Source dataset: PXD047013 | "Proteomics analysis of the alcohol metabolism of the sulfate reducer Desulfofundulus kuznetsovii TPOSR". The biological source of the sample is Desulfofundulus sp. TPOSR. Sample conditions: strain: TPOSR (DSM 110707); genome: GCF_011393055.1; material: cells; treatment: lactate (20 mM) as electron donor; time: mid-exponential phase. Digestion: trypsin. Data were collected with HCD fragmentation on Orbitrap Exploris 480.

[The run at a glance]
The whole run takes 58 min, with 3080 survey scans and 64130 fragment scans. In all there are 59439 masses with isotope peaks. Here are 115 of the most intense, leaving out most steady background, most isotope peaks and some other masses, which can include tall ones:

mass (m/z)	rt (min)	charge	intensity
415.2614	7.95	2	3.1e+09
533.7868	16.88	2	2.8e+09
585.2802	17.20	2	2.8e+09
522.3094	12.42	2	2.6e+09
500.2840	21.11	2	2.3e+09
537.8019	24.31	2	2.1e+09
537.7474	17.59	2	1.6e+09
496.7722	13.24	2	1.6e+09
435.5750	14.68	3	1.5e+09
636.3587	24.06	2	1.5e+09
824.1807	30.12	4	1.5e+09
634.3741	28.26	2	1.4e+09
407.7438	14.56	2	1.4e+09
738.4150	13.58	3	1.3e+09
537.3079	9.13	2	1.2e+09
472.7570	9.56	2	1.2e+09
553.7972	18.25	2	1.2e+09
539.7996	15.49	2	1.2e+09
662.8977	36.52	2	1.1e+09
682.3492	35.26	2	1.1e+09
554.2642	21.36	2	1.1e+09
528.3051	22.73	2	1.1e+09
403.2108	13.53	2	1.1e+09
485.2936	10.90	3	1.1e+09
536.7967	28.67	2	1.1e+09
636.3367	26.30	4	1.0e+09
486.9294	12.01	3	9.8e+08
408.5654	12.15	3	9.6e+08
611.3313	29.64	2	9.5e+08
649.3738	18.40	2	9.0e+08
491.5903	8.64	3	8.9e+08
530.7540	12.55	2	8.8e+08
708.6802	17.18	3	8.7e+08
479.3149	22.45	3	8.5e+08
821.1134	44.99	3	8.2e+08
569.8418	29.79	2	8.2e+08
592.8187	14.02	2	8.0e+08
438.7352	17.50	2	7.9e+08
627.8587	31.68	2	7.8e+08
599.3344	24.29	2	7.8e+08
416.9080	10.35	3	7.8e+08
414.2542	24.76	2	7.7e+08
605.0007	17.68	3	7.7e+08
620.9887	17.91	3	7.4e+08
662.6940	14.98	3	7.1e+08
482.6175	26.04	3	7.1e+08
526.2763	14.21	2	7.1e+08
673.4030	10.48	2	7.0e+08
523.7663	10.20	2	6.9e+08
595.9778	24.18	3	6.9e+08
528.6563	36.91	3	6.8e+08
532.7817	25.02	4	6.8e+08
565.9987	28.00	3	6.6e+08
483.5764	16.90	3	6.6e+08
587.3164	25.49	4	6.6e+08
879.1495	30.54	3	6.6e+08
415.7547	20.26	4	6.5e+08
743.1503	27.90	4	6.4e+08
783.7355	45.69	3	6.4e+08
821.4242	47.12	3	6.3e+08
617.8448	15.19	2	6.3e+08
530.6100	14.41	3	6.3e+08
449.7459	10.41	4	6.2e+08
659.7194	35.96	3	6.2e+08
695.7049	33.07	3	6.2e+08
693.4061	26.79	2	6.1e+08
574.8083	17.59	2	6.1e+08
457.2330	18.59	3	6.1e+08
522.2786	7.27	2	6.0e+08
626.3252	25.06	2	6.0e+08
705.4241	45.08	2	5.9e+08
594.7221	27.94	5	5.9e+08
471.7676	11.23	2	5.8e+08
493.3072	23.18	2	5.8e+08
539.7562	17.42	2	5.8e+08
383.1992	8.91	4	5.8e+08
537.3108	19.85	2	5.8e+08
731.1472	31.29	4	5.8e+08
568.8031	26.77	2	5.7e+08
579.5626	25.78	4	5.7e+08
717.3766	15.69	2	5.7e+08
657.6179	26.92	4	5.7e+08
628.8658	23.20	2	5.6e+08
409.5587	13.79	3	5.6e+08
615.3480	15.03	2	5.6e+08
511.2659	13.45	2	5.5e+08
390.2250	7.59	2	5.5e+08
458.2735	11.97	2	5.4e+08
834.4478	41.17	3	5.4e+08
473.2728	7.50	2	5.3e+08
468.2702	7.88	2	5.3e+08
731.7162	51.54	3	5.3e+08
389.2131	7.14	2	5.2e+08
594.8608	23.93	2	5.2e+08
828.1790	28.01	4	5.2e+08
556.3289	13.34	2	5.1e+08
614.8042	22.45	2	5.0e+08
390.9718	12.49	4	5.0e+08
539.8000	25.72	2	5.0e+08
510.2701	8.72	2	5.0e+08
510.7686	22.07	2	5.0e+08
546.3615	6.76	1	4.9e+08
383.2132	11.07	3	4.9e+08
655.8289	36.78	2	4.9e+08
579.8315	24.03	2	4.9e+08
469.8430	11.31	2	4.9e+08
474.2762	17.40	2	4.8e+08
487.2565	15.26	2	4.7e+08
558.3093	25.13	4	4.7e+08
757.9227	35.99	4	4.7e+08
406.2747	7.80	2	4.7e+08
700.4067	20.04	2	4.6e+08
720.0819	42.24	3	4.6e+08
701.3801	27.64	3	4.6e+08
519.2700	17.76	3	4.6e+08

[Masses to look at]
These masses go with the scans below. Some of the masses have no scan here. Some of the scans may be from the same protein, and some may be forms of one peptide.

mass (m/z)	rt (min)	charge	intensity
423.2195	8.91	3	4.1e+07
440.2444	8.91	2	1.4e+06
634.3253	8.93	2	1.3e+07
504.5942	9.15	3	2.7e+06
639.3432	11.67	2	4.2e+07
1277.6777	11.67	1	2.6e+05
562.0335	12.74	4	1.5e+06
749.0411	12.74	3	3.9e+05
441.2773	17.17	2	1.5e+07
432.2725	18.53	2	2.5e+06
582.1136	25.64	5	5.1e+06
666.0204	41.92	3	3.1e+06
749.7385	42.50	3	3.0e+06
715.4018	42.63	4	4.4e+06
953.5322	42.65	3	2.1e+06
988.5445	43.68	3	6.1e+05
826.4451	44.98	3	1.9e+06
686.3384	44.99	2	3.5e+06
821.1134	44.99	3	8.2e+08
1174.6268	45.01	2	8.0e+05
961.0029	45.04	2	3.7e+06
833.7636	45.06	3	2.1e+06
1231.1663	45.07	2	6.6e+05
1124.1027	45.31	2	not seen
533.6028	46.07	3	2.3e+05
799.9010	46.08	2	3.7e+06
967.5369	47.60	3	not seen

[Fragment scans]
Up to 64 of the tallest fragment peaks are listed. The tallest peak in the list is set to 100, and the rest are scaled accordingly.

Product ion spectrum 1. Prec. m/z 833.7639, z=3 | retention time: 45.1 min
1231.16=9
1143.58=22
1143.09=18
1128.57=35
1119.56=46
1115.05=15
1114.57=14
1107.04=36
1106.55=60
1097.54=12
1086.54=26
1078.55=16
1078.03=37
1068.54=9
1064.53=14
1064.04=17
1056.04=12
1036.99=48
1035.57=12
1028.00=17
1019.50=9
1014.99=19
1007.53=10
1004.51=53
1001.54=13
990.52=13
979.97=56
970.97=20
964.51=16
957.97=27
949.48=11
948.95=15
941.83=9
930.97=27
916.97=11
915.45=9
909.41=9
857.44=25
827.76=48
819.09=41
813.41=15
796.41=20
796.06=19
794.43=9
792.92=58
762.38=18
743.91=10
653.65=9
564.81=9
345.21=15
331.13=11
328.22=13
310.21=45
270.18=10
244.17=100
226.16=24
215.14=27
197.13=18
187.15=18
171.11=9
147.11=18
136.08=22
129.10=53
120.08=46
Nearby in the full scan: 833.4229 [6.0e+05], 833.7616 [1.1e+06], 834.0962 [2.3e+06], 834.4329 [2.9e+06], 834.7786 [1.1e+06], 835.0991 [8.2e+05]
Assignments:
120.08,immonium F
129.10,y1-H2O
147.11,y1
187.15,a2
197.13,b2-H2O
215.14,b2
226.16,y2-H2O
244.17,y2
310.21,b3-H2O
328.22,b3
345.21,y3
762.38,y19+++
792.92,b14++
796.06,y20+++
827.76,precursor-H2O+++
857.44,b15++
915.45,y7
930.97,b16++
970.97,y16-H2O++
979.97,y16++
1004.51,b17++
1028.00,y17-H2O++
1036.99,y17++
1078.03,b18++
1086.54,y18++
1119.56,b19-H2O++
1128.57,b19++
Interpretation: ITLVNPPKINPPFDEFFFTPK + a calcium ion in place of two protons (+37.947 Da) (site open)
Match confidence: 90%
From: sulfate adenylyltransferase (SAMN02745219_03055, A0A1M6L4S9, Desulfofundulus thermosubterraneus)

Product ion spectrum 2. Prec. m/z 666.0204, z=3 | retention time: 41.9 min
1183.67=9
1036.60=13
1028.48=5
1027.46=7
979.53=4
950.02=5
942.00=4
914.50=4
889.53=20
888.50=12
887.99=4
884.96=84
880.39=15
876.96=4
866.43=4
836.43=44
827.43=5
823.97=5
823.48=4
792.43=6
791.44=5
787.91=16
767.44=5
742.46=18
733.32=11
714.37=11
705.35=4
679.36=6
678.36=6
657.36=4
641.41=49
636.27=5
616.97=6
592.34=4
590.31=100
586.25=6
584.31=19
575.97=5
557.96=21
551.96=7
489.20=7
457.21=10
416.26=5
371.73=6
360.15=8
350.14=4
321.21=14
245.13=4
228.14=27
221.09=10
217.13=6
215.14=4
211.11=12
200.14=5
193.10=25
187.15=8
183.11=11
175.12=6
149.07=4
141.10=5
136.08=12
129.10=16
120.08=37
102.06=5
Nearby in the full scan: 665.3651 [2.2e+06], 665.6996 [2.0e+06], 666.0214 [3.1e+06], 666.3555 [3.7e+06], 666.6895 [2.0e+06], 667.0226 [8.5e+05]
Assignments:
102.06,immonium E
120.08,immonium F
175.12,y1
200.14,a2
211.11,b2-NH3
217.13,internal PF-CO
228.14,b2
245.13,internal PF
321.21,y5++
360.15,internal PFD
371.73,y6++
416.26,y3
457.21,internal PPFD
489.20,internal PFDE
557.96,y13+++
590.31,y14+++
592.34,y9++
636.27,internal PFDEF
641.41,y5
714.37,y11++
733.32,internal PPFDEF
742.46,y6
787.91,y12++
827.43,y13-H2O++
836.43,y13++
884.96,y14++
889.53,y7
1036.60,y8
1183.67,y9
Interpretation: INPPFDEFFFTPKQLR
Match confidence: 99%
From: sulfate adenylyltransferase (SAMN02745219_03055, A0A1M6L4S9, Desulfofundulus thermosubterraneus)

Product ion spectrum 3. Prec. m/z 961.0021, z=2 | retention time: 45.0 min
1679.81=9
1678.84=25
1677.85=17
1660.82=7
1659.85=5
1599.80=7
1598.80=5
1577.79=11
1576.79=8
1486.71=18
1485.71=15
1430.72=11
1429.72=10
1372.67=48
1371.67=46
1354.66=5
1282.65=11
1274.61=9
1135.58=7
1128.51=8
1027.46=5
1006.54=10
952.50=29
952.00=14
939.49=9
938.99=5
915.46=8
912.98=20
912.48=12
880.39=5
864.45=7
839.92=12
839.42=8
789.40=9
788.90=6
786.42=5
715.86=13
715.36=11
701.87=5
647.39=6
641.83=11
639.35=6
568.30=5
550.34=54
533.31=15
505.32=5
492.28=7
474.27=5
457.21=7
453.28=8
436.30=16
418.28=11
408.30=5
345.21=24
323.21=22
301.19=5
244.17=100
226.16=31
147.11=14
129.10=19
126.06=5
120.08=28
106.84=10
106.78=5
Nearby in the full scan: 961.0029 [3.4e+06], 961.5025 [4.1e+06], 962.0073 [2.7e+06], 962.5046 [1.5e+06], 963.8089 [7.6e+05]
Relative to scan 1, this peptide measures about 578.28 Da lighter. Recurring here: scan 1's y1, y2, y3 and y7. Moved by the same mass, divided by the ion's charge: scan 1's b15++ to 568.30 (b10++ here), b16++ to 641.83 (b11++ here), b17++ to 715.36 (b12++ here), b18++ to 788.90 (b13++ here), b19++ to 839.42 (b14++ here).
Assignments:
120.08,immonium F
129.10,y1-H2O
147.11,y1
226.16,y2-H2O
244.17,y2
323.21,b3
345.21,y3
418.28,b4-H2O
436.30,b4
453.28,internal PKIN
457.21,internal PPFD
474.27,y4-H2O
492.28,y4
533.31,b5-NH3
550.34,b5
568.30,b10++
639.35,y5
641.83,b11++
647.39,b6
715.36,b12++
715.86,b12++ isotope
786.42,y6
788.90,b13++
789.40,b13++ isotope
839.42,b14++
839.92,b14++ isotope
912.48,y15++
912.98,y15++ isotope
915.46,y7
952.00,precursor-H2O++
952.50,precursor-NH3++
1006.54,b9
1135.58,b10
1274.61,y10
1282.65,b11
1371.67,y11
1372.67,y11 isotope
1429.72,b12
1430.72,b12 isotope
1485.71,y12
1486.71,y12 isotope
1576.79,b13
1577.79,b13 isotope
1598.80,y13
1599.80,y13 isotope
1660.82,b14-NH3
Interpretation: PPKINPPFDEFFFTPK
Match confidence: 99%
From: sulfate adenylyltransferase (SAMN02745219_03055, A0A1M6L4S9, Desulfofundulus thermosubterraneus)

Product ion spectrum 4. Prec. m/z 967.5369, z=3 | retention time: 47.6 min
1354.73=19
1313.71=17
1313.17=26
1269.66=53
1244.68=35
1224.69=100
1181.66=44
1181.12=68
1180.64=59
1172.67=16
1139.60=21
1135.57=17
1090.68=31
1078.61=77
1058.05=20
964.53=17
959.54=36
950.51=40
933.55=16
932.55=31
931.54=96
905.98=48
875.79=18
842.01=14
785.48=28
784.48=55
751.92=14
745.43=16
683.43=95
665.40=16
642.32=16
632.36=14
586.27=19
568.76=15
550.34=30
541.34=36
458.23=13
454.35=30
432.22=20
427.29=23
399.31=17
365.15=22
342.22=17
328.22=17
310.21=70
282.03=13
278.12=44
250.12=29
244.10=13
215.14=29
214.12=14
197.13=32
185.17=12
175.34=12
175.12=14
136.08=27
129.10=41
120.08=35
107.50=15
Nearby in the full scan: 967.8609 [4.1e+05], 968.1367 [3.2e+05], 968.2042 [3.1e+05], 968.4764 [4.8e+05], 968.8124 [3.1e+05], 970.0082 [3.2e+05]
Against scan 1, the neutral mass is about 401.32 Da heavier. Shared peaks include that scan's b2 and b3. Moved by the same mass, divided by the ion's charge: that scan's y16++ to 1180.64 (y19++ here).
Assignments:
120.08,immonium F
175.12,y1
197.13,b2-H2O
215.14,b2
310.21,b3-H2O
328.22,b3
342.22,y5++
427.29,b4
541.34,b5
550.34,internal PPKIN
683.43,y5
784.48,y6
905.98,y14++
931.54,y7
1078.61,y8
1090.68,b10
1180.64,y19++
1354.73,y10
Interpretation: ITLVNPPKINPPFDEFFFTPK[Acetyl]QLR
Match confidence: 90%
From: sulfate adenylyltransferase (SAMN02745219_03055, A0A1M6L4S9, Desulfofundulus thermosubterraneus)

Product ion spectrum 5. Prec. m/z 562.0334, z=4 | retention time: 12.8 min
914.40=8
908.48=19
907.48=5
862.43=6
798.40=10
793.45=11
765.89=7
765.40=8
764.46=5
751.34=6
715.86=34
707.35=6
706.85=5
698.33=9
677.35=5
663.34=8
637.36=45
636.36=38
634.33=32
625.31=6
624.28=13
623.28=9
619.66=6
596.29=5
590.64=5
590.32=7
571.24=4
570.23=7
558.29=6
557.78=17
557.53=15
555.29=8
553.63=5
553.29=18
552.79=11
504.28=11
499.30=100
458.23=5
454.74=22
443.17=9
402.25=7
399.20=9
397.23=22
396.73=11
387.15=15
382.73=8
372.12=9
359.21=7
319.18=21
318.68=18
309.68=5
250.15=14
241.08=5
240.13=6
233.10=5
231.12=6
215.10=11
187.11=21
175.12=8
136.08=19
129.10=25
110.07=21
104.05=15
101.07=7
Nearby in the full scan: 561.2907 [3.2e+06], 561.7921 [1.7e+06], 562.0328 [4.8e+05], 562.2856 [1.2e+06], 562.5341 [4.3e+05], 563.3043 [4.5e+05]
Assignments:
101.07,a1
104.05,immonium M
110.07,immonium H
136.08,immonium Y
175.12,y1
241.08,b2-NH3
250.15,y5++
318.68,y6++
372.12,b3-NH3
382.73,y7++
399.20,b7-H2O++
402.25,y4
443.17,b4-NH3
499.30,y5
555.29,y10++
557.53,precursor-H2O++++
557.78,precursor-NH3++++
570.23,b5-H2O
619.66,y17+++
625.31,y12-H2O++
634.33,y12++
636.36,y6
663.34,y18+++
698.33,b6-H2O
706.85,y13-H2O++
707.35,y13-NH3++
715.86,y13++
764.46,y7
765.40,y14++
Interpretation: QEMAQKVYGTTEDKHPGVAR
Match confidence: 99%
From: sulfate adenylyltransferase (SAMN02745219_03055, A0A1M6L4S9, Desulfofundulus thermosubterraneus)

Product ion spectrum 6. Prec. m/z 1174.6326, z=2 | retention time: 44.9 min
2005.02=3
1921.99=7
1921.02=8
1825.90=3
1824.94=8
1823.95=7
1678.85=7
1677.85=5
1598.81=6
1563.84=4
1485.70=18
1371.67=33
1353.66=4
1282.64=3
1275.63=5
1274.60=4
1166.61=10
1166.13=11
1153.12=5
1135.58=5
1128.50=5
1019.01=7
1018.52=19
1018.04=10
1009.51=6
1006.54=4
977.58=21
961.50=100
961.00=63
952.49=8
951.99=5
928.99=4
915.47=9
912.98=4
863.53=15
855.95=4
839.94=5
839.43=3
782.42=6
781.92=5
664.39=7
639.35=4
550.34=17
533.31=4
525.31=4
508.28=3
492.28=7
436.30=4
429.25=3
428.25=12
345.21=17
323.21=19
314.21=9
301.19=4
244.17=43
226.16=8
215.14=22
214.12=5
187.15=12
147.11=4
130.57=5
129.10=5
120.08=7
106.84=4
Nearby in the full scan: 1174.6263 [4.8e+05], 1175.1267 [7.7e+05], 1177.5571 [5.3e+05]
Relative to scan 3, this peptide measures about 427.26 Da heavier. The peaks in common include that scan's y3, y4, y5, y7, y10, y11, y12 and y13. Shifted by that mass, divided by the ion's charge: that scan's b5 to 977.58 (b9 here), b10++ to 781.92 (b14++ here), b12++ to 928.99 (b16++ here).
Assignments:
120.08,immonium F
129.10,y1-H2O
147.11,y1
187.15,a2
214.12,internal VN
215.14,b2
226.16,y2-H2O
244.17,y2
314.21,b3
323.21,internal PPK
345.21,y3
428.25,b4
436.30,internal PPKI
492.28,y4
508.28,b5-NH3
525.31,b5
550.34,internal PPKIN
639.35,y5
781.92,b14++
782.42,b14++ isotope
863.53,b8
915.47,y7
928.99,b16++
951.99,y16-H2O++
952.49,y16-NH3++
961.00,y16++
961.50,y16++ isotope
977.58,b9
1009.51,y17-NH3++
1018.04,y17++
1166.13,precursor-NH3++
1274.60,y10
1353.66,y11-H2O
1371.67,y11
1485.70,y12
1598.81,y13
1823.95,y15
1824.94,y15 isotope
1921.02,y16
Interpretation: TLVNPPKINPPFDEFFFTPK
Match confidence: 90%
From: sulfate adenylyltransferase (SAMN02745219_03055, A0A1M6L4S9, Desulfofundulus thermosubterraneus)

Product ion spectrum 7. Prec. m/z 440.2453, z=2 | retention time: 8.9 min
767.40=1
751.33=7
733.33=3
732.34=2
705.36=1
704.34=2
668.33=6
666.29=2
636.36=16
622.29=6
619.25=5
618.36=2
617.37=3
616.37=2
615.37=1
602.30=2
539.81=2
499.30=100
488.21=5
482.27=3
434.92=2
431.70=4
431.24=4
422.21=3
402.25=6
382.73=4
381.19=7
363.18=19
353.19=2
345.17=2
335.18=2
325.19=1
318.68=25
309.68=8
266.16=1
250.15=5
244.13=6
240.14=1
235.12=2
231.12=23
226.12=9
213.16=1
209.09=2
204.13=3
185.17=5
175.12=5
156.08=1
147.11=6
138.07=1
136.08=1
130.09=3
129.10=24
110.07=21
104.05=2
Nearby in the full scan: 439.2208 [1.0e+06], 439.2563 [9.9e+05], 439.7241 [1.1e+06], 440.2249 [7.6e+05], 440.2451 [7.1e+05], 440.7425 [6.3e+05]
Compared with scan 5, the neutral mass is about 1365.63 Da lighter. The peaks in common include that scan's y1, y4, y5, y5++, y6, y6++ and y7++.
Assignments:
110.07,immonium H
175.12,y1
226.12,b2-H2O
235.12,internal HP
244.13,b2
250.15,y5++
266.16,internal KH
318.68,y6++
325.19,internal PGVA
353.19,a3
363.18,b3-H2O
381.19,b3
382.73,y7++
402.25,y4
431.24,precursor-H2O++
482.27,y5-NH3
499.30,y5
636.36,y6
Interpretation: DKHPGVAR
Match confidence: 99%
From: sulfate adenylyltransferase (SAMN02745219_03055, A0A1M6L4S9, Desulfofundulus thermosubterraneus)

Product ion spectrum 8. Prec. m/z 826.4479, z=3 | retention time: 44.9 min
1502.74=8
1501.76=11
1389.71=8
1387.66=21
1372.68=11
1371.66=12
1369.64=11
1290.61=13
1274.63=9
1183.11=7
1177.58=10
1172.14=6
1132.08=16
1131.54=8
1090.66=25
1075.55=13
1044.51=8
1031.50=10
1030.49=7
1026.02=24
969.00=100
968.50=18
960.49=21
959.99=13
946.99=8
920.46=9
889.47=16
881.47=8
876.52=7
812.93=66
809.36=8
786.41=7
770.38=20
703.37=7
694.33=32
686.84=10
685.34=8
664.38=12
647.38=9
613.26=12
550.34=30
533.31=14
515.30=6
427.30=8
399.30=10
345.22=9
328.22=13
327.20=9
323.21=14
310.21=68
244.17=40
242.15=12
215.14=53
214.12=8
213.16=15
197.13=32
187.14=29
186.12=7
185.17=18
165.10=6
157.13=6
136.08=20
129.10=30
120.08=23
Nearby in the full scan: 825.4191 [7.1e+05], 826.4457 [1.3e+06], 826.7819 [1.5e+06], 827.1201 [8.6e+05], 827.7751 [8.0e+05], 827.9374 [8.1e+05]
Against scan 1, the neutral mass is about 21.95 Da lighter. The peaks in common include scan 1's b2, b3, y2 and y3. Moved by the same mass, divided by the ion's charge: that scan's y16++ to 969.00, y17++ to 1026.02, y18++ to 1075.55.
Assignments:
120.08,immonium F
129.10,y1-H2O
185.17,internal LV-CO
186.12,internal VN-CO
187.14,a2
197.13,b2-H2O
213.16,internal LV
214.12,internal VN
215.14,b2
244.17,y2
310.21,b3-H2O
323.21,internal PPK
327.20,y3-H2O
328.22,b3
345.22,y3
399.30,a4
427.30,b4
550.34,internal PPKIN
694.33,y11++
786.41,y6
920.46,y15++
959.99,y16-H2O++
960.49,y16-NH3++
969.00,y16++
1026.02,y17++
1030.49,y8
1075.55,y18++
1090.66,b10
1132.08,y19++
1177.58,y9
1290.61,y10
1369.64,y11-H2O
1387.66,y11
Interpretation: ITLVNPPKINPP[Oxidation]FDEFFFTPK
Match confidence: 60%
Alternative assignments: ITLVNPPKINP[Oxidation]PFDEFFFTPK 15%; anything else 25%
Positional isomers that this scan does not fully resolve.
From: sulfate adenylyltransferase (SAMN02745219_03055, A0A1M6L4S9, Desulfofundulus thermosubterraneus), if the peptide is right

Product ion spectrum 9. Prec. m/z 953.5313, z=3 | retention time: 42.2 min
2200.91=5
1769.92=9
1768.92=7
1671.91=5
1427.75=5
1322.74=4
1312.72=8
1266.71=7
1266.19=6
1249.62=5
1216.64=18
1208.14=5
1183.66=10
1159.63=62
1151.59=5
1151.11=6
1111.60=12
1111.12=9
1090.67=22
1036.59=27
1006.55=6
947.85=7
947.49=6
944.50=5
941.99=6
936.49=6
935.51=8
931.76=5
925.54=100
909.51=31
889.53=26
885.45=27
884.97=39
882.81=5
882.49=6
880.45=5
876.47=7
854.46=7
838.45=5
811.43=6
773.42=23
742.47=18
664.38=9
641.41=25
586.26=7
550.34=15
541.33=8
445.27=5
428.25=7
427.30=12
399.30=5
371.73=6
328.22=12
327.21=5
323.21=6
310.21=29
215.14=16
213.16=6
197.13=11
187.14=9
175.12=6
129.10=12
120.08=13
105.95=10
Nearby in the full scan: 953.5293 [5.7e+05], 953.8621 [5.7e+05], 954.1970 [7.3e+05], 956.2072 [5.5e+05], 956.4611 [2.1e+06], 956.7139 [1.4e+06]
Relative to scan 4, the neutral mass is about 42.02 Da lighter. Recurring here: scan 4's b2, b3, b4, b5, b10 and y1. Moved by the same mass: scan 4's y5 to 641.41, y6 to 742.47, y7 to 889.53, y8 to 1036.59, y10 to 1312.72.
Assignments:
120.08,immonium F
175.12,y1
187.14,a2
197.13,b2-H2O
213.16,internal LV
215.14,b2
310.21,b3-H2O
323.21,internal PPK
328.22,b3
371.73,y6++
399.30,a4
427.30,b4
428.25,internal TLVN
445.27,y7++
541.33,b5
550.34,internal PPKIN
586.26,internal PPFDE
641.41,y5
742.47,y6
838.45,b15++
884.97,y14++
889.53,y7
941.99,y15++
947.85,precursor-NH3+++
1036.59,y8
1090.67,b10
1111.12,y18++
1151.11,y19-NH3++
1159.63,y19++
1183.66,y9
1208.14,y20-NH3++
1216.64,y20++
1266.19,y21++
1312.72,y10
1322.74,y22++
1427.75,y11
1768.92,y14
1769.92,y14 isotope
Interpretation: ITLVNPPKINPPFDEFFFTPKQLR
Match confidence: 99%
From: sulfate adenylyltransferase (SAMN02745219_03055, A0A1M6L4S9, Desulfofundulus thermosubterraneus)

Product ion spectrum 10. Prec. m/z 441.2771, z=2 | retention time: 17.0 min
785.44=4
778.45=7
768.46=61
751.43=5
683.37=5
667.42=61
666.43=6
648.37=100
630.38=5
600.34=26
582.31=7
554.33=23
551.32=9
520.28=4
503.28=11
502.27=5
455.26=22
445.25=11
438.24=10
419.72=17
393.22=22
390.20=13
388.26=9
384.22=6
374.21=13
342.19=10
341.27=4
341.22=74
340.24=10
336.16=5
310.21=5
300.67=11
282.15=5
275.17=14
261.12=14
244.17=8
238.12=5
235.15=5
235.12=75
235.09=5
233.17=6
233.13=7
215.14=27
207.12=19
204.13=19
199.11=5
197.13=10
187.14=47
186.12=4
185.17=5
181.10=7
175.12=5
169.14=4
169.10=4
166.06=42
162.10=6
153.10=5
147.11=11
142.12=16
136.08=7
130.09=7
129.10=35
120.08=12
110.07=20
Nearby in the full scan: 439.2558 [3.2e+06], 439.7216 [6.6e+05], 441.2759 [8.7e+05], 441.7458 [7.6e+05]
Relative to scan 1, this peptide measures about 1617.73 Da lighter. The peaks in common include that scan's b2, y1 and y2.
Assignments:
129.10,y1-H2O
130.09,y1-NH3
147.11,y1
187.14,a2
197.13,b2-H2O
215.14,b2
244.17,y2
310.21,b3-H2O
341.22,y3
438.24,y4-NH3
455.26,y4
554.33,y5
667.42,y6
751.43,y7-NH3
768.46,y7
Interpretation: ITLVNPPK
Match confidence: 99%
From: sulfate adenylyltransferase (SAMN02745219_03055, A0A1M6L4S9, Desulfofundulus thermosubterraneus)

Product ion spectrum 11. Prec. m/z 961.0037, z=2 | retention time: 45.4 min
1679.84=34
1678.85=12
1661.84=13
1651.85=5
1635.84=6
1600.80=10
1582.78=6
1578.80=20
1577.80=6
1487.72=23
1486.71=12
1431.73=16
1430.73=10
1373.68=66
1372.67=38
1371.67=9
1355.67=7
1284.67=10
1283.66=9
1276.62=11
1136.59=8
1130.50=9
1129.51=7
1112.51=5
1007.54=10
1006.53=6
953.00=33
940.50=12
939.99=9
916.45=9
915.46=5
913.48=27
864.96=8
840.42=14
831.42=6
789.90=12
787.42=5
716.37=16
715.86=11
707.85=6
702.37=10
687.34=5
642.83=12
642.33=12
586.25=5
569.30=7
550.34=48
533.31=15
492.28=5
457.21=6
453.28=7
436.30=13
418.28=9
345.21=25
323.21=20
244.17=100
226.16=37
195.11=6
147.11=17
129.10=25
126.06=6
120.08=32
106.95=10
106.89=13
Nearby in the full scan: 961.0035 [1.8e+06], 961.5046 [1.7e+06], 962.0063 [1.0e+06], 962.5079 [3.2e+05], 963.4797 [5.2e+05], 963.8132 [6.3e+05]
Same precursor as scan 3 and at about the same time. Shared peaks include that scan's b5, b9, y1, y2, y3, y4, y7 and y11.
Assignments:
120.08,immonium F
129.10,y1-H2O
147.11,y1
195.11,b2
226.16,y2-H2O
244.17,y2
323.21,b3
345.21,y3
418.28,b4-H2O
436.30,b4
453.28,internal PKIN
457.21,internal PPFD
492.28,y4
533.31,b5-NH3
550.34,b5
586.25,internal PPFDE
915.46,y7
1006.53,b9
1371.67,y11
Interpretation: PPKINPPFDEFFFTPK
Match confidence: 99%
From: sulfate adenylyltransferase (SAMN02745219_03055, A0A1M6L4S9, Desulfofundulus thermosubterraneus)

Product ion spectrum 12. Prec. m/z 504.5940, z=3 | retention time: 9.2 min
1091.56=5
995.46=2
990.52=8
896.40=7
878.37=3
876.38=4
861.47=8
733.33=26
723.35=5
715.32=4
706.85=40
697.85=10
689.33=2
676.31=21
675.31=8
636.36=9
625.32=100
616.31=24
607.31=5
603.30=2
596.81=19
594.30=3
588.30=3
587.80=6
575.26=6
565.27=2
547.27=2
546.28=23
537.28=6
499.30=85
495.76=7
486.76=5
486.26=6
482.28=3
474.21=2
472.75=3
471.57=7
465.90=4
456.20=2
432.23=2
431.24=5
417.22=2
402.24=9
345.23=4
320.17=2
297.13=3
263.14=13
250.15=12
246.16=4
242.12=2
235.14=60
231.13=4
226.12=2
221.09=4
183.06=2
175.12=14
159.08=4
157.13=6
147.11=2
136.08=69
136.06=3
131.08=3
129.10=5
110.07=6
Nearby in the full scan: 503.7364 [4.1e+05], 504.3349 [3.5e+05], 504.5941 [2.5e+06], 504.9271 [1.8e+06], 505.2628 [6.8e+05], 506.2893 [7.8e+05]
Compared with scan 7, the neutral mass is about 632.28 Da heavier. The peaks in common include scan 7's y1, y4, y5, y5++ and y6.
Assignments:
110.07,immonium H
131.08,internal GT-CO
136.08,immonium Y
159.08,internal GT
175.12,y1
221.09,internal YG
226.12,internal D[Dehydrated]K
235.14,a2
246.16,y2
250.15,y5++
263.14,b2
320.17,b3
345.23,y3
402.24,y4
431.24,y8++
471.57,y13+++
482.28,y5-NH3
486.76,y9-H2O++
495.76,y9++
499.30,y5
537.28,y10-H2O++
546.28,y10++
575.26,b11-H2O++
587.80,y11-H2O++
588.30,y11-NH3++
596.81,y11++
616.31,y12-H2O++
625.32,y12++
636.36,y6
697.85,y13-H2O++
706.85,y13++
861.47,y8
990.52,y9
995.46,b9-H2O
1091.56,y10
Interpretation: VYGTTED[Dehydrated]KHPGVAR
Match confidence: 90%
From: sulfate adenylyltransferase (SAMN02745219_03055, A0A1M6L4S9, Desulfofundulus thermosubterraneus)

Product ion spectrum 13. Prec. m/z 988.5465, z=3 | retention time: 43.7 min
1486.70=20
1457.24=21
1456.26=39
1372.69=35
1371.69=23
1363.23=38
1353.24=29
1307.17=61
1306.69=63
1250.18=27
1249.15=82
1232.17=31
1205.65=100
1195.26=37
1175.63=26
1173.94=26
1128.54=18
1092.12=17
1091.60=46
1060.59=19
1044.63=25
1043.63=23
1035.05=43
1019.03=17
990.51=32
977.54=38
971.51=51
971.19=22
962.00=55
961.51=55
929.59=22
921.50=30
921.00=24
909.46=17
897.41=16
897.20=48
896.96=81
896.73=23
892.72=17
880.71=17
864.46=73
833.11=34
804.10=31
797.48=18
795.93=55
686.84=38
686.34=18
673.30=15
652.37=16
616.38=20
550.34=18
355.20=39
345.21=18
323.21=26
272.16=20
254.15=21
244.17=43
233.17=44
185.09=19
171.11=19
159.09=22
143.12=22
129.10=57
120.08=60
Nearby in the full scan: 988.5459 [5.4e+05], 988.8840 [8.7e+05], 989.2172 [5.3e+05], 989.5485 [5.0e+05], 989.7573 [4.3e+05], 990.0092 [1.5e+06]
Compared with scan 6, the neutral mass is about 615.37 Da heavier. The peaks in common include scan 6's y2, y3 and y11. Moved by the same mass: that scan's b3 to 929.59 (b9 here), b4 to 1043.63 (b10 here).
Assignments:
120.08,immonium F
129.10,y1-H2O
233.17,a2
244.17,y2
345.21,y3
616.38,b6
686.34,y11++
929.59,b9
1043.63,b10
1044.63,b10 isotope
1371.69,y11
1372.69,y11 isotope
Interpretation: FIGGKITLVNPPKINPPFDEFFFTPK
Match confidence: 60%
Alternative assignments: anything else 40%
From: sulfate adenylyltransferase (SAMN02745219_03055, A0A1M6L4S9, Desulfofundulus thermosubterraneus), if the peptide is right

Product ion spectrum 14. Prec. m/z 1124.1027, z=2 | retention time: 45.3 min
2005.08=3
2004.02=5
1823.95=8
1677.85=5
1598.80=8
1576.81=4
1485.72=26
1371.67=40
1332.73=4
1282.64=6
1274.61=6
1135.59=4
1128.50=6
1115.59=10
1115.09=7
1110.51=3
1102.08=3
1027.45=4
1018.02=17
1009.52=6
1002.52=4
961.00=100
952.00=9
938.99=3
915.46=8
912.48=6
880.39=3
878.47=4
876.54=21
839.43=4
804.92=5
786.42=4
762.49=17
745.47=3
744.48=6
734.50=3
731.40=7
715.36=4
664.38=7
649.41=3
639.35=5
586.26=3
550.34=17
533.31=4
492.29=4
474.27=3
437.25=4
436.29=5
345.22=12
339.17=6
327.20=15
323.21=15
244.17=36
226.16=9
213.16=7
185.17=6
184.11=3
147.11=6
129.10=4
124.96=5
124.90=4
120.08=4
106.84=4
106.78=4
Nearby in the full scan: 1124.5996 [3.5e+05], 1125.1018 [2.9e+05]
Compared with scan 6, the neutral mass is about 101.06 Da lighter. Recurring here: that scan's y7, y10, y11, y12, y13, y15, y16++ and y17++. Shifted by that mass, divided by the ion's charge: that scan's b8 to 762.49 (b7 here), b9 to 876.54 (b8 here), b14++ to 731.40 (b13++ here), b16++ to 878.47 (b15++ here).
Assignments:
120.08,immonium F
129.10,y1-H2O
147.11,y1
185.17,a2
213.16,b2
226.16,y2-H2O
244.17,y2
323.21,internal PPK
327.20,b3
345.22,y3
436.29,internal PPKI
437.25,internal NPPK
474.27,y4-H2O
492.29,y4
550.34,internal PPKIN
586.26,internal PPFDE
639.35,y5
649.41,b6
731.40,b13++
734.50,a7
744.48,b7-H2O
745.47,b7-NH3
762.49,b7
786.42,y6
804.92,b14++
876.54,b8
878.47,b15++
912.48,y15++
915.46,y7
952.00,b16++
961.00,y16++
1002.52,b17++
1009.52,y17-NH3++
1018.02,y17++
1115.09,precursor-H2O++
1115.59,precursor-NH3++
1274.61,y10
1332.73,b12
1371.67,y11
1485.72,y12
1598.80,y13
1823.95,y15
2004.02,b17
Interpretation: LVNPPKINPPFDEFFFTPK
Match confidence: 99%
From: sulfate adenylyltransferase (SAMN02745219_03055, A0A1M6L4S9, Desulfofundulus thermosubterraneus)

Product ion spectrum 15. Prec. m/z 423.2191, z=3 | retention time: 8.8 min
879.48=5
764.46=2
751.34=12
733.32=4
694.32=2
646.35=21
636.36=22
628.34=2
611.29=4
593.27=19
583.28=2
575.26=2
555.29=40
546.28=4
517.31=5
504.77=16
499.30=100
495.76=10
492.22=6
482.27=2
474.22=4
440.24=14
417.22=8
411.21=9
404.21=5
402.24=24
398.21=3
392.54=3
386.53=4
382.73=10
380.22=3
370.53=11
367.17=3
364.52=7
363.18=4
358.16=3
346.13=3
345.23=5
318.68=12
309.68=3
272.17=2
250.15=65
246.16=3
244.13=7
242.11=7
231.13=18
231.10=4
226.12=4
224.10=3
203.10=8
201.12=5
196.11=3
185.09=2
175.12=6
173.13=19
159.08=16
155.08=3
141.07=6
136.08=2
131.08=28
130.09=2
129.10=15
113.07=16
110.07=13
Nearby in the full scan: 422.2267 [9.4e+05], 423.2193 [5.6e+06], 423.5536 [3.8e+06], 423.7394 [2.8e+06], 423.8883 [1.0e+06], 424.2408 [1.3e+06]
Compared with scan 7, the neutral mass is about 388.16 Da heavier. The two peak together, so the shorter may have broken off the longer in the ion source. Shared peaks include scan 7's y1, y4, y5, y5++, y6, y6++ and y7++.
Assignments:
110.07,immonium H
131.08,a2
141.07,b2-H2O
155.08,internal PG
159.08,b2
175.12,y1
185.09,internal TT-H2O
203.10,internal TT
231.10,internal TE
242.11,b3-H2O
244.13,internal DK
246.16,y2
250.15,y5++
318.68,y6++
345.23,y3
346.13,internal TED
370.53,y10+++
382.73,y7++
402.24,y4
404.21,y11+++
417.22,precursor-H2O+++
440.24,y8++
495.76,y9-H2O++
499.30,y5
504.77,y9++
546.28,y10-H2O++
555.29,y10++
636.36,y6
751.34,b7-H2O
764.46,y7
879.48,y8
Interpretation: GTTEDKHPGVAR
Match confidence: 99%
From: sulfate adenylyltransferase (SAMN02745219_03055, A0A1M6L4S9, Desulfofundulus thermosubterraneus)

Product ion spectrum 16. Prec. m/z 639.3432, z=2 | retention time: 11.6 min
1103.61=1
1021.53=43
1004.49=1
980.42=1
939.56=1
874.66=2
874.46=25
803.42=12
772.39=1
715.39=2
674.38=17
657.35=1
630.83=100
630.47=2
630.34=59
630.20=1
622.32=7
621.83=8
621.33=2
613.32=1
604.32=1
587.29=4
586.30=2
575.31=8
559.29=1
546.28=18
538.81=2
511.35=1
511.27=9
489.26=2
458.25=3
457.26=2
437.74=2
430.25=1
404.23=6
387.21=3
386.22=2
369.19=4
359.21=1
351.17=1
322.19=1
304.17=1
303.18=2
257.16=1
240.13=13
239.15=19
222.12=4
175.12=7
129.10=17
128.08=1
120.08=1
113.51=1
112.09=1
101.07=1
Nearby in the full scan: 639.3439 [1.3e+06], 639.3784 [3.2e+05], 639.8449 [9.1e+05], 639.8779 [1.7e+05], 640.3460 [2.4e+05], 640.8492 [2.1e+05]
Assignments:
101.07,a1
112.09,immonium R-NH3
120.08,immonium F
175.12,y1
239.15,b2-H2O
240.13,b2-NH3
257.16,b2
303.18,y2
386.22,b3-H2O
387.21,b3-NH3
404.23,b3
437.74,y7++
457.26,b4-H2O
458.25,b4-NH3
489.26,y3
511.27,y8++
546.28,y4
575.31,y9++
586.30,b5-H2O
587.29,b5-NH3
604.32,b5
630.34,precursor-H2O++
630.83,precursor-NH3++
657.35,y5-NH3
674.38,y5
715.39,b6-NH3
772.39,b7-NH3
803.42,y6
874.46,y7
1004.49,y8-NH3
1021.53,y8
Interpretation: QKFAEKGWQR
Match confidence: 99%
From: sulfate adenylyltransferase (SAMN02745219_03055, A0A1M6L4S9, Desulfofundulus thermosubterraneus)

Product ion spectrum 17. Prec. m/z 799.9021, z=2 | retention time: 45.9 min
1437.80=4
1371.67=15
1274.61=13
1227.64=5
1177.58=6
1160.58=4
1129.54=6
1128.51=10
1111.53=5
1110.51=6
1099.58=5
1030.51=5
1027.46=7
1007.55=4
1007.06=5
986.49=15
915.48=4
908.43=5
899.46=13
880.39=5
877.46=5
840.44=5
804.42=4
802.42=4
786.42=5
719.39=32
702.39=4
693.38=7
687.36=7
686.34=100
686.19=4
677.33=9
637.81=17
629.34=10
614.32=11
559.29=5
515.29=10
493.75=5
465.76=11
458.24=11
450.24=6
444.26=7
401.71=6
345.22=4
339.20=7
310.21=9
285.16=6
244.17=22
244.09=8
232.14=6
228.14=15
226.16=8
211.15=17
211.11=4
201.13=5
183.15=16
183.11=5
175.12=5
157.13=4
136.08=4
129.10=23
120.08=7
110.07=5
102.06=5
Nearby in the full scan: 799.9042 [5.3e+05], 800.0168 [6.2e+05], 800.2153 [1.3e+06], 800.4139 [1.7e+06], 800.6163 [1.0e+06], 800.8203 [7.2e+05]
Against scan 3, this peptide measures about 322.20 Da lighter. Recurring here: that scan's y2, y3, y6, y10 and y11. Shifted by that mass: that scan's b5 to 228.14 (b2 here).
Assignments:
102.06,immonium E
120.08,immonium F
129.10,y1-H2O
211.11,b2-NH3
226.16,y2-H2O
228.14,b2
244.17,y2
345.22,y3
458.24,y7++
637.81,y10++
677.33,y11-H2O++
686.34,y11++
786.42,y6
1274.61,y10
1371.67,y11
Interpretation: INPPFDEFFFTPK
Match confidence: 99%
From: sulfate adenylyltransferase (SAMN02745219_03055, A0A1M6L4S9, Desulfofundulus thermosubterraneus)

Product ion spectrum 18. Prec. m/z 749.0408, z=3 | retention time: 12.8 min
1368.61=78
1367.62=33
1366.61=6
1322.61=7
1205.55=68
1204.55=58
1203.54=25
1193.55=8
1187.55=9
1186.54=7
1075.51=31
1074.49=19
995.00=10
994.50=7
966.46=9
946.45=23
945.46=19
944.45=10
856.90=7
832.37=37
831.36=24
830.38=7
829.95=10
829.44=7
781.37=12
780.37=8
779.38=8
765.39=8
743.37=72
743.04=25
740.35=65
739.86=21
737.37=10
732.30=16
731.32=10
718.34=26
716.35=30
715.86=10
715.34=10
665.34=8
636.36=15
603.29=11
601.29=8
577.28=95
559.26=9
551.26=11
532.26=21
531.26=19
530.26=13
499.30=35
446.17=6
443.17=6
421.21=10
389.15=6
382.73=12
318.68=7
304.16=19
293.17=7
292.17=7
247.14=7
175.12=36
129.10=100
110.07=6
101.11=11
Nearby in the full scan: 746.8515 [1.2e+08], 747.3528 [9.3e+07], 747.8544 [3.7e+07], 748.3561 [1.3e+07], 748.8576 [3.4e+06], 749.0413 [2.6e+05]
Same neutral mass as scan 5, in a different charge state and at about the same time. Recurring here: scan 5's y1, y5, y6, y6++, y7++, y13++ and y14++.
Assignments:
101.11,immonium K
110.07,immonium H
175.12,y1
318.68,y6++
382.73,y7++
389.15,b3
421.21,internal VYGT
443.17,b4-NH3
499.30,y5
636.36,y6
715.86,y13++
716.35,b6
743.04,precursor-H2O+++
743.37,precursor-NH3+++
765.39,y14++
829.44,y15++
994.50,y18++
995.00,y18++ isotope
1366.61,b12
Interpretation: QEMAQKVYGTTEDKHPGVAR
Match confidence: 99%
From: sulfate adenylyltransferase (SAMN02745219_03055, A0A1M6L4S9, Desulfofundulus thermosubterraneus)

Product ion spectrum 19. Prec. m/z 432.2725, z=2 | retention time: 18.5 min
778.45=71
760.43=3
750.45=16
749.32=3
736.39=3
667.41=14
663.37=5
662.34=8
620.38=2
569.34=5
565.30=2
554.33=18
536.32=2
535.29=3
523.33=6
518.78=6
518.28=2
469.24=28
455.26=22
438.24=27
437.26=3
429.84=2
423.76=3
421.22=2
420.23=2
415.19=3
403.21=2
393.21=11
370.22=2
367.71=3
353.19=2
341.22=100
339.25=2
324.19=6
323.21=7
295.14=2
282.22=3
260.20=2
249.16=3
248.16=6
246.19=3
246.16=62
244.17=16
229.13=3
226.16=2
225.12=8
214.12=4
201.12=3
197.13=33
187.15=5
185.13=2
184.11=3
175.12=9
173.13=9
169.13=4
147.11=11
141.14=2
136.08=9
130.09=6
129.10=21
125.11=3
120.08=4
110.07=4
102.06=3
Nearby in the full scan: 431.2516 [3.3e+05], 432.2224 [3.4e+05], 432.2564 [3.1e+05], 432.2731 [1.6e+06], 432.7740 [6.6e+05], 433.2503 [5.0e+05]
Compared with scan 10, the neutral mass is about 18.01 Da lighter. Recurring here: scan 10's y1, y2, y3, y4, y5 and y6. Shifted by that mass: that scan's b2 to 197.13, y7 to 750.45.
Assignments:
129.10,y1-H2O
130.09,y1-NH3
147.11,y1
169.13,a2
197.13,b2
214.12,internal VN
226.16,y2-H2O
244.17,y2
282.22,a3
323.21,y3-H2O
324.19,y3-NH3
341.22,y3
423.76,precursor-NH3++
438.24,y4-NH3
455.26,y4
523.33,b5
554.33,y5
620.38,b6
667.41,y6
750.45,y7
Interpretation: IT[Dehydrated]LVNPPK
Match confidence: 90%
From: sulfate adenylyltransferase (SAMN02745219_03055, A0A1M6L4S9, Desulfofundulus thermosubterraneus)

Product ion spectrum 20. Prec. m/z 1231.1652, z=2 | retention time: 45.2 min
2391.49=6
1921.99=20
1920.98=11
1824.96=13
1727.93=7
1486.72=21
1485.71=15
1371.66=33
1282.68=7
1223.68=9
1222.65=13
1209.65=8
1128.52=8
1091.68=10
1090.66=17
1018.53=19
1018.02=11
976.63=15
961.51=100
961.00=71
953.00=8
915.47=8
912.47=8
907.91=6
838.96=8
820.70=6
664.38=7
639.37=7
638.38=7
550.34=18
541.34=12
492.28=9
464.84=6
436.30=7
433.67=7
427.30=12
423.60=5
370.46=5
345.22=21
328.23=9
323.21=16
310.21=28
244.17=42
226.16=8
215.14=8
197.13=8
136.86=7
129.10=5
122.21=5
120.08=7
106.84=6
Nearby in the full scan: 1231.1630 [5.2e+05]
Against scan 1, this peptide measures about 37.95 Da lighter. Shared peaks include that scan's b2, b3, y2, y3 and y7. Shifted by that mass, divided by the ion's charge: scan 1's y16++ to 961.00, y17++ to 1018.02.
Assignments:
120.08,immonium F
129.10,y1-H2O
197.13,b2-H2O
215.14,b2
244.17,y2
310.21,b3-H2O
323.21,internal PPK
328.23,b3
345.22,y3
427.30,b4
492.28,y4
541.34,b5
550.34,internal PPKIN
638.38,b6
912.47,y15++
915.47,y7
961.00,y16++
961.51,y16++ isotope
976.63,b9
1018.02,y17++
1018.53,y17++ isotope
1090.66,b10
1222.65,precursor-NH3++
1371.66,y11
1485.71,y12
1486.72,y12 isotope
1920.98,y16
1921.99,y16 isotope
Interpretation: ITLVNPPKINPPFDEFFFTPK
Match confidence: 99%
From: sulfate adenylyltransferase (SAMN02745219_03055, A0A1M6L4S9, Desulfofundulus thermosubterraneus)

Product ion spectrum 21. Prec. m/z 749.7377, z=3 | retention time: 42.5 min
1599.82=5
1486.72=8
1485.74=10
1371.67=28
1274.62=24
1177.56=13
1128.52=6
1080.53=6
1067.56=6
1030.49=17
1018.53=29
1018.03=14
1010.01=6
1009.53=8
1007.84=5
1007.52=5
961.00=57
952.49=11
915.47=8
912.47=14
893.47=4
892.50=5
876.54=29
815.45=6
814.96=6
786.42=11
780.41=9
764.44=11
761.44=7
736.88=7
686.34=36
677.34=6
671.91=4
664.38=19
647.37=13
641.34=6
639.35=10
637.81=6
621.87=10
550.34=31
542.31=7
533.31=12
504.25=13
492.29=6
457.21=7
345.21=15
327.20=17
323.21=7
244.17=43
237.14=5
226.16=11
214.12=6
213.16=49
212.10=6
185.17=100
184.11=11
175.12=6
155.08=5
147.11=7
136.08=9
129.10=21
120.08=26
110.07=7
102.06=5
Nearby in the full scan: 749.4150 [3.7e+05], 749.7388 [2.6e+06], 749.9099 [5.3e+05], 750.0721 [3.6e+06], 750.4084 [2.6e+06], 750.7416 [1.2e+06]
Same neutral mass as scan 14, in a different charge state, but 3 min earlier. Recurring here: that scan's y5, y6, y7, y10, y11, y15++, y16++ and y17++.
Assignments:
102.06,immonium E
120.08,immonium F
129.10,y1-H2O
147.11,y1
184.11,internal NP-CO
185.17,a2
212.10,internal NP
213.16,b2
214.12,internal VN
226.16,y2-H2O
244.17,y2
323.21,internal PPK
327.20,b3
345.21,y3
457.21,internal PPFD
492.29,y4
550.34,internal PPKIN
637.81,y10++
639.35,y5
686.34,y11++
786.42,y6
876.54,b8
912.47,y15++
915.47,y7
952.49,y16-NH3++
961.00,y16++
1018.03,y17++
1018.53,y17++ isotope
1030.49,y8
1067.56,y18++
1177.56,y9
1274.62,y10
1371.67,y11
Interpretation: LVNPPKINPPFDEFFFTPK
Match confidence: 99%
From: sulfate adenylyltransferase (SAMN02745219_03055, A0A1M6L4S9, Desulfofundulus thermosubterraneus)

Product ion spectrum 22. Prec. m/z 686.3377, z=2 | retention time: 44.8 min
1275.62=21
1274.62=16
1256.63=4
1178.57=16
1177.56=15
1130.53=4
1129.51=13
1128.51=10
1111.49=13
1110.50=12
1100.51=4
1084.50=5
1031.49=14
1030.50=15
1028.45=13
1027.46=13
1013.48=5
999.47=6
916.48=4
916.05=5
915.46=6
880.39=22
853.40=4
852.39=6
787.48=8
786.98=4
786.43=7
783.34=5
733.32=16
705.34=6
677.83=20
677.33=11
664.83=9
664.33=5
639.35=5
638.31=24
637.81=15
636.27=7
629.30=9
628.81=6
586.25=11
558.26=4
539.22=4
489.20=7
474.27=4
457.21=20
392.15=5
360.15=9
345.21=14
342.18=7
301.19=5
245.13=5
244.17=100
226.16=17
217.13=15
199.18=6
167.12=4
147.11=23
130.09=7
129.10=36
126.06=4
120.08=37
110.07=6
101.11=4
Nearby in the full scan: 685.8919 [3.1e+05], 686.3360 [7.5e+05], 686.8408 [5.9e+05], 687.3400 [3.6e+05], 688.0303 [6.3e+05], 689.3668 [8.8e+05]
Against scan 17, the neutral mass is about 227.13 Da lighter. Shared peaks include that scan's y2, y3, y6, y10 and y10++.
Assignments:
101.11,immonium K
120.08,immonium F
129.10,y1-H2O
130.09,y1-NH3
147.11,y1
167.12,a2
217.13,internal PF-CO
226.16,y2-H2O
244.17,y2
245.13,internal PF
342.18,b3
345.21,y3
360.15,internal PFD
392.15,internal FDE
457.21,b4
474.27,y4-H2O
489.20,internal PFDE
558.26,a5
586.25,b5
628.81,y10-H2O++
629.30,y10-NH3++
636.27,internal PFDEF
637.81,y10++
639.35,y5
677.33,precursor-H2O++
677.83,precursor-NH3++
733.32,b6
783.34,internal PFDEFF
786.43,y6
880.39,b7
915.46,y7
999.47,a8
1013.48,y8-NH3
1027.46,b8
1030.50,y8
1100.51,a9
1110.50,b9-H2O
1111.49,b9-H2O isotope
1128.51,b9
1129.51,b9 isotope
1177.56,y9
1178.57,y9 isotope
1274.62,y10
1275.62,y10 isotope
Interpretation: PPFDEFFFTPK
Match confidence: 99%
From: sulfate adenylyltransferase (SAMN02745219_03055, A0A1M6L4S9, Desulfofundulus thermosubterraneus)

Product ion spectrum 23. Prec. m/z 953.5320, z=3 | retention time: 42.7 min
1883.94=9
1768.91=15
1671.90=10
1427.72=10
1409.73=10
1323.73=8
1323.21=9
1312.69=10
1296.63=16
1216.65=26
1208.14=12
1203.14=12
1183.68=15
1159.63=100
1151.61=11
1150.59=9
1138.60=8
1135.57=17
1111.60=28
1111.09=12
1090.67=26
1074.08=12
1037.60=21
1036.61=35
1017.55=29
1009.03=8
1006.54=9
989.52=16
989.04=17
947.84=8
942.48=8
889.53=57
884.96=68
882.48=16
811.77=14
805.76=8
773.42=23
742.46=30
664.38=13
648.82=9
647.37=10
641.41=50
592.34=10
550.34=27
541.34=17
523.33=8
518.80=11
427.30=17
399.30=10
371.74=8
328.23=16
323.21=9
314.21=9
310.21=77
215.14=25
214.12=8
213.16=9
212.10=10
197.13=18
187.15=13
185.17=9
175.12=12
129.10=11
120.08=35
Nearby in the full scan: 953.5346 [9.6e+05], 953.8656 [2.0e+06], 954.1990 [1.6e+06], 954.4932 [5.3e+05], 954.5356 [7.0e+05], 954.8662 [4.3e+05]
Same precursor as scan 9. Shared peaks include that scan's y8, y9, y10, y11, y14, y14++, y19++ and y20++.
Assignments:
120.08,immonium F
175.12,y1
185.17,internal LV-CO
187.15,a2
197.13,b2-H2O
212.10,internal NP
213.16,internal LV
214.12,internal VN
215.14,b2
310.21,b3-H2O
314.21,internal TLV
323.21,internal PPK
328.23,b3
371.74,y6++
399.30,a4
427.30,b4
518.80,y8++
523.33,b5-H2O
541.34,b5
550.34,internal PPKIN
592.34,y9++
641.41,y5
742.46,y6
884.96,y14++
889.53,y7
947.84,precursor-NH3+++
989.52,y16-H2O++
1036.61,y8
1090.67,b10
1111.09,y18++
1111.60,y18++ isotope
1159.63,y19++
1183.68,y9
1208.14,y20-NH3++
1216.65,y20++
1312.69,y10
1409.73,y11-H2O
1427.72,y11
1768.91,y14
Interpretation: ITLVNPPKINPPFDEFFFTPKQLR
Match confidence: 99%
From: sulfate adenylyltransferase (SAMN02745219_03055, A0A1M6L4S9, Desulfofundulus thermosubterraneus)

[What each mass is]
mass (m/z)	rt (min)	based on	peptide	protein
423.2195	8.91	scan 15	GTTEDKHPGVAR	sulfate adenylyltransferase (A0A1M6L4S9)
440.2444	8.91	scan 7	DKHPGVAR	sulfate adenylyltransferase (A0A1M6L4S9)
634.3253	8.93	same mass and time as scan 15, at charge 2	GTTEDKHPGVAR	sulfate adenylyltransferase (A0A1M6L4S9)
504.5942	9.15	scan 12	VYGTTED[Dehydrated]KHPGVAR	sulfate adenylyltransferase (A0A1M6L4S9)
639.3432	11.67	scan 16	QKFAEKGWQR	sulfate adenylyltransferase (A0A1M6L4S9)
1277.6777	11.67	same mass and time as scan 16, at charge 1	QKFAEKGWQR	sulfate adenylyltransferase (A0A1M6L4S9)
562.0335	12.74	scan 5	QEMAQKVYGTTEDKHPGVAR	sulfate adenylyltransferase (A0A1M6L4S9)
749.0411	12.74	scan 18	QEMAQKVYGTTEDKHPGVAR	sulfate adenylyltransferase (A0A1M6L4S9)
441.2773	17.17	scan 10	ITLVNPPK	sulfate adenylyltransferase (A0A1M6L4S9)
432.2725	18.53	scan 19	IT[Dehydrated]LVNPPK	sulfate adenylyltransferase (A0A1M6L4S9)
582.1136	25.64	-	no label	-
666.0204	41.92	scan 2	INPPFDEFFFTPKQLR	sulfate adenylyltransferase (A0A1M6L4S9)
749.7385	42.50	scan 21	LVNPPKINPPFDEFFFTPK	sulfate adenylyltransferase (A0A1M6L4S9)
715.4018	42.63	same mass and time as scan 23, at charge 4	ITLVNPPKINPPFDEFFFTPKQLR	sulfate adenylyltransferase (A0A1M6L4S9)
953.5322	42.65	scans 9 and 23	ITLVNPPKINPPFDEFFFTPKQLR	sulfate adenylyltransferase (A0A1M6L4S9)
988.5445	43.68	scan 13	FIGGKITLVNPPKINPPFDEFFFTPK (uncertain)	sulfate adenylyltransferase (A0A1M6L4S9), if the peptide is right
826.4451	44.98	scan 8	ITLVNPPKINPP[Oxidation]FDEFFFTPK (uncertain)	sulfate adenylyltransferase (A0A1M6L4S9), if the peptide is right
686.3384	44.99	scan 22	PPFDEFFFTPK	sulfate adenylyltransferase (A0A1M6L4S9)
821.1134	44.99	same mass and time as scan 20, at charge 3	ITLVNPPKINPPFDEFFFTPK	sulfate adenylyltransferase (A0A1M6L4S9)
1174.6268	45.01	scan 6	TLVNPPKINPPFDEFFFTPK	sulfate adenylyltransferase (A0A1M6L4S9)
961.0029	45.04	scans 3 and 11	PPKINPPFDEFFFTPK	sulfate adenylyltransferase (A0A1M6L4S9)
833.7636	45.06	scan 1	ITLVNPPKINPPFDEFFFTPK with a calcium ion in place of two protons (+37.947 Da); the site is not settled	sulfate adenylyltransferase (A0A1M6L4S9)
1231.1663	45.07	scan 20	ITLVNPPKINPPFDEFFFTPK	sulfate adenylyltransferase (A0A1M6L4S9)
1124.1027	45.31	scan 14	LVNPPKINPPFDEFFFTPK	sulfate adenylyltransferase (A0A1M6L4S9)
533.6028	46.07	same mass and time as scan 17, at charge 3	INPPFDEFFFTPK	sulfate adenylyltransferase (A0A1M6L4S9)
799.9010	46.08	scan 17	INPPFDEFFFTPK	sulfate adenylyltransferase (A0A1M6L4S9)
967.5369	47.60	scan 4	ITLVNPPKINPPFDEFFFTPK[Acetyl]QLR	sulfate adenylyltransferase (A0A1M6L4S9)

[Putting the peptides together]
- Scans 1, 2, 3, 4, 5, 6, 7, 9, 10, 11, 12, 14, 15, 16, 17, 18, 19, 20, 21, 22 and 23: 14 peptides of sulfate adenylyltransferase (SAMN02745219_03055, A0A1M6L4S9, Desulfofundulus thermosubterraneus). These scans cover residues 123-142 and 155-188 of its 420 residues. Scans 8 and 13 may belong here too.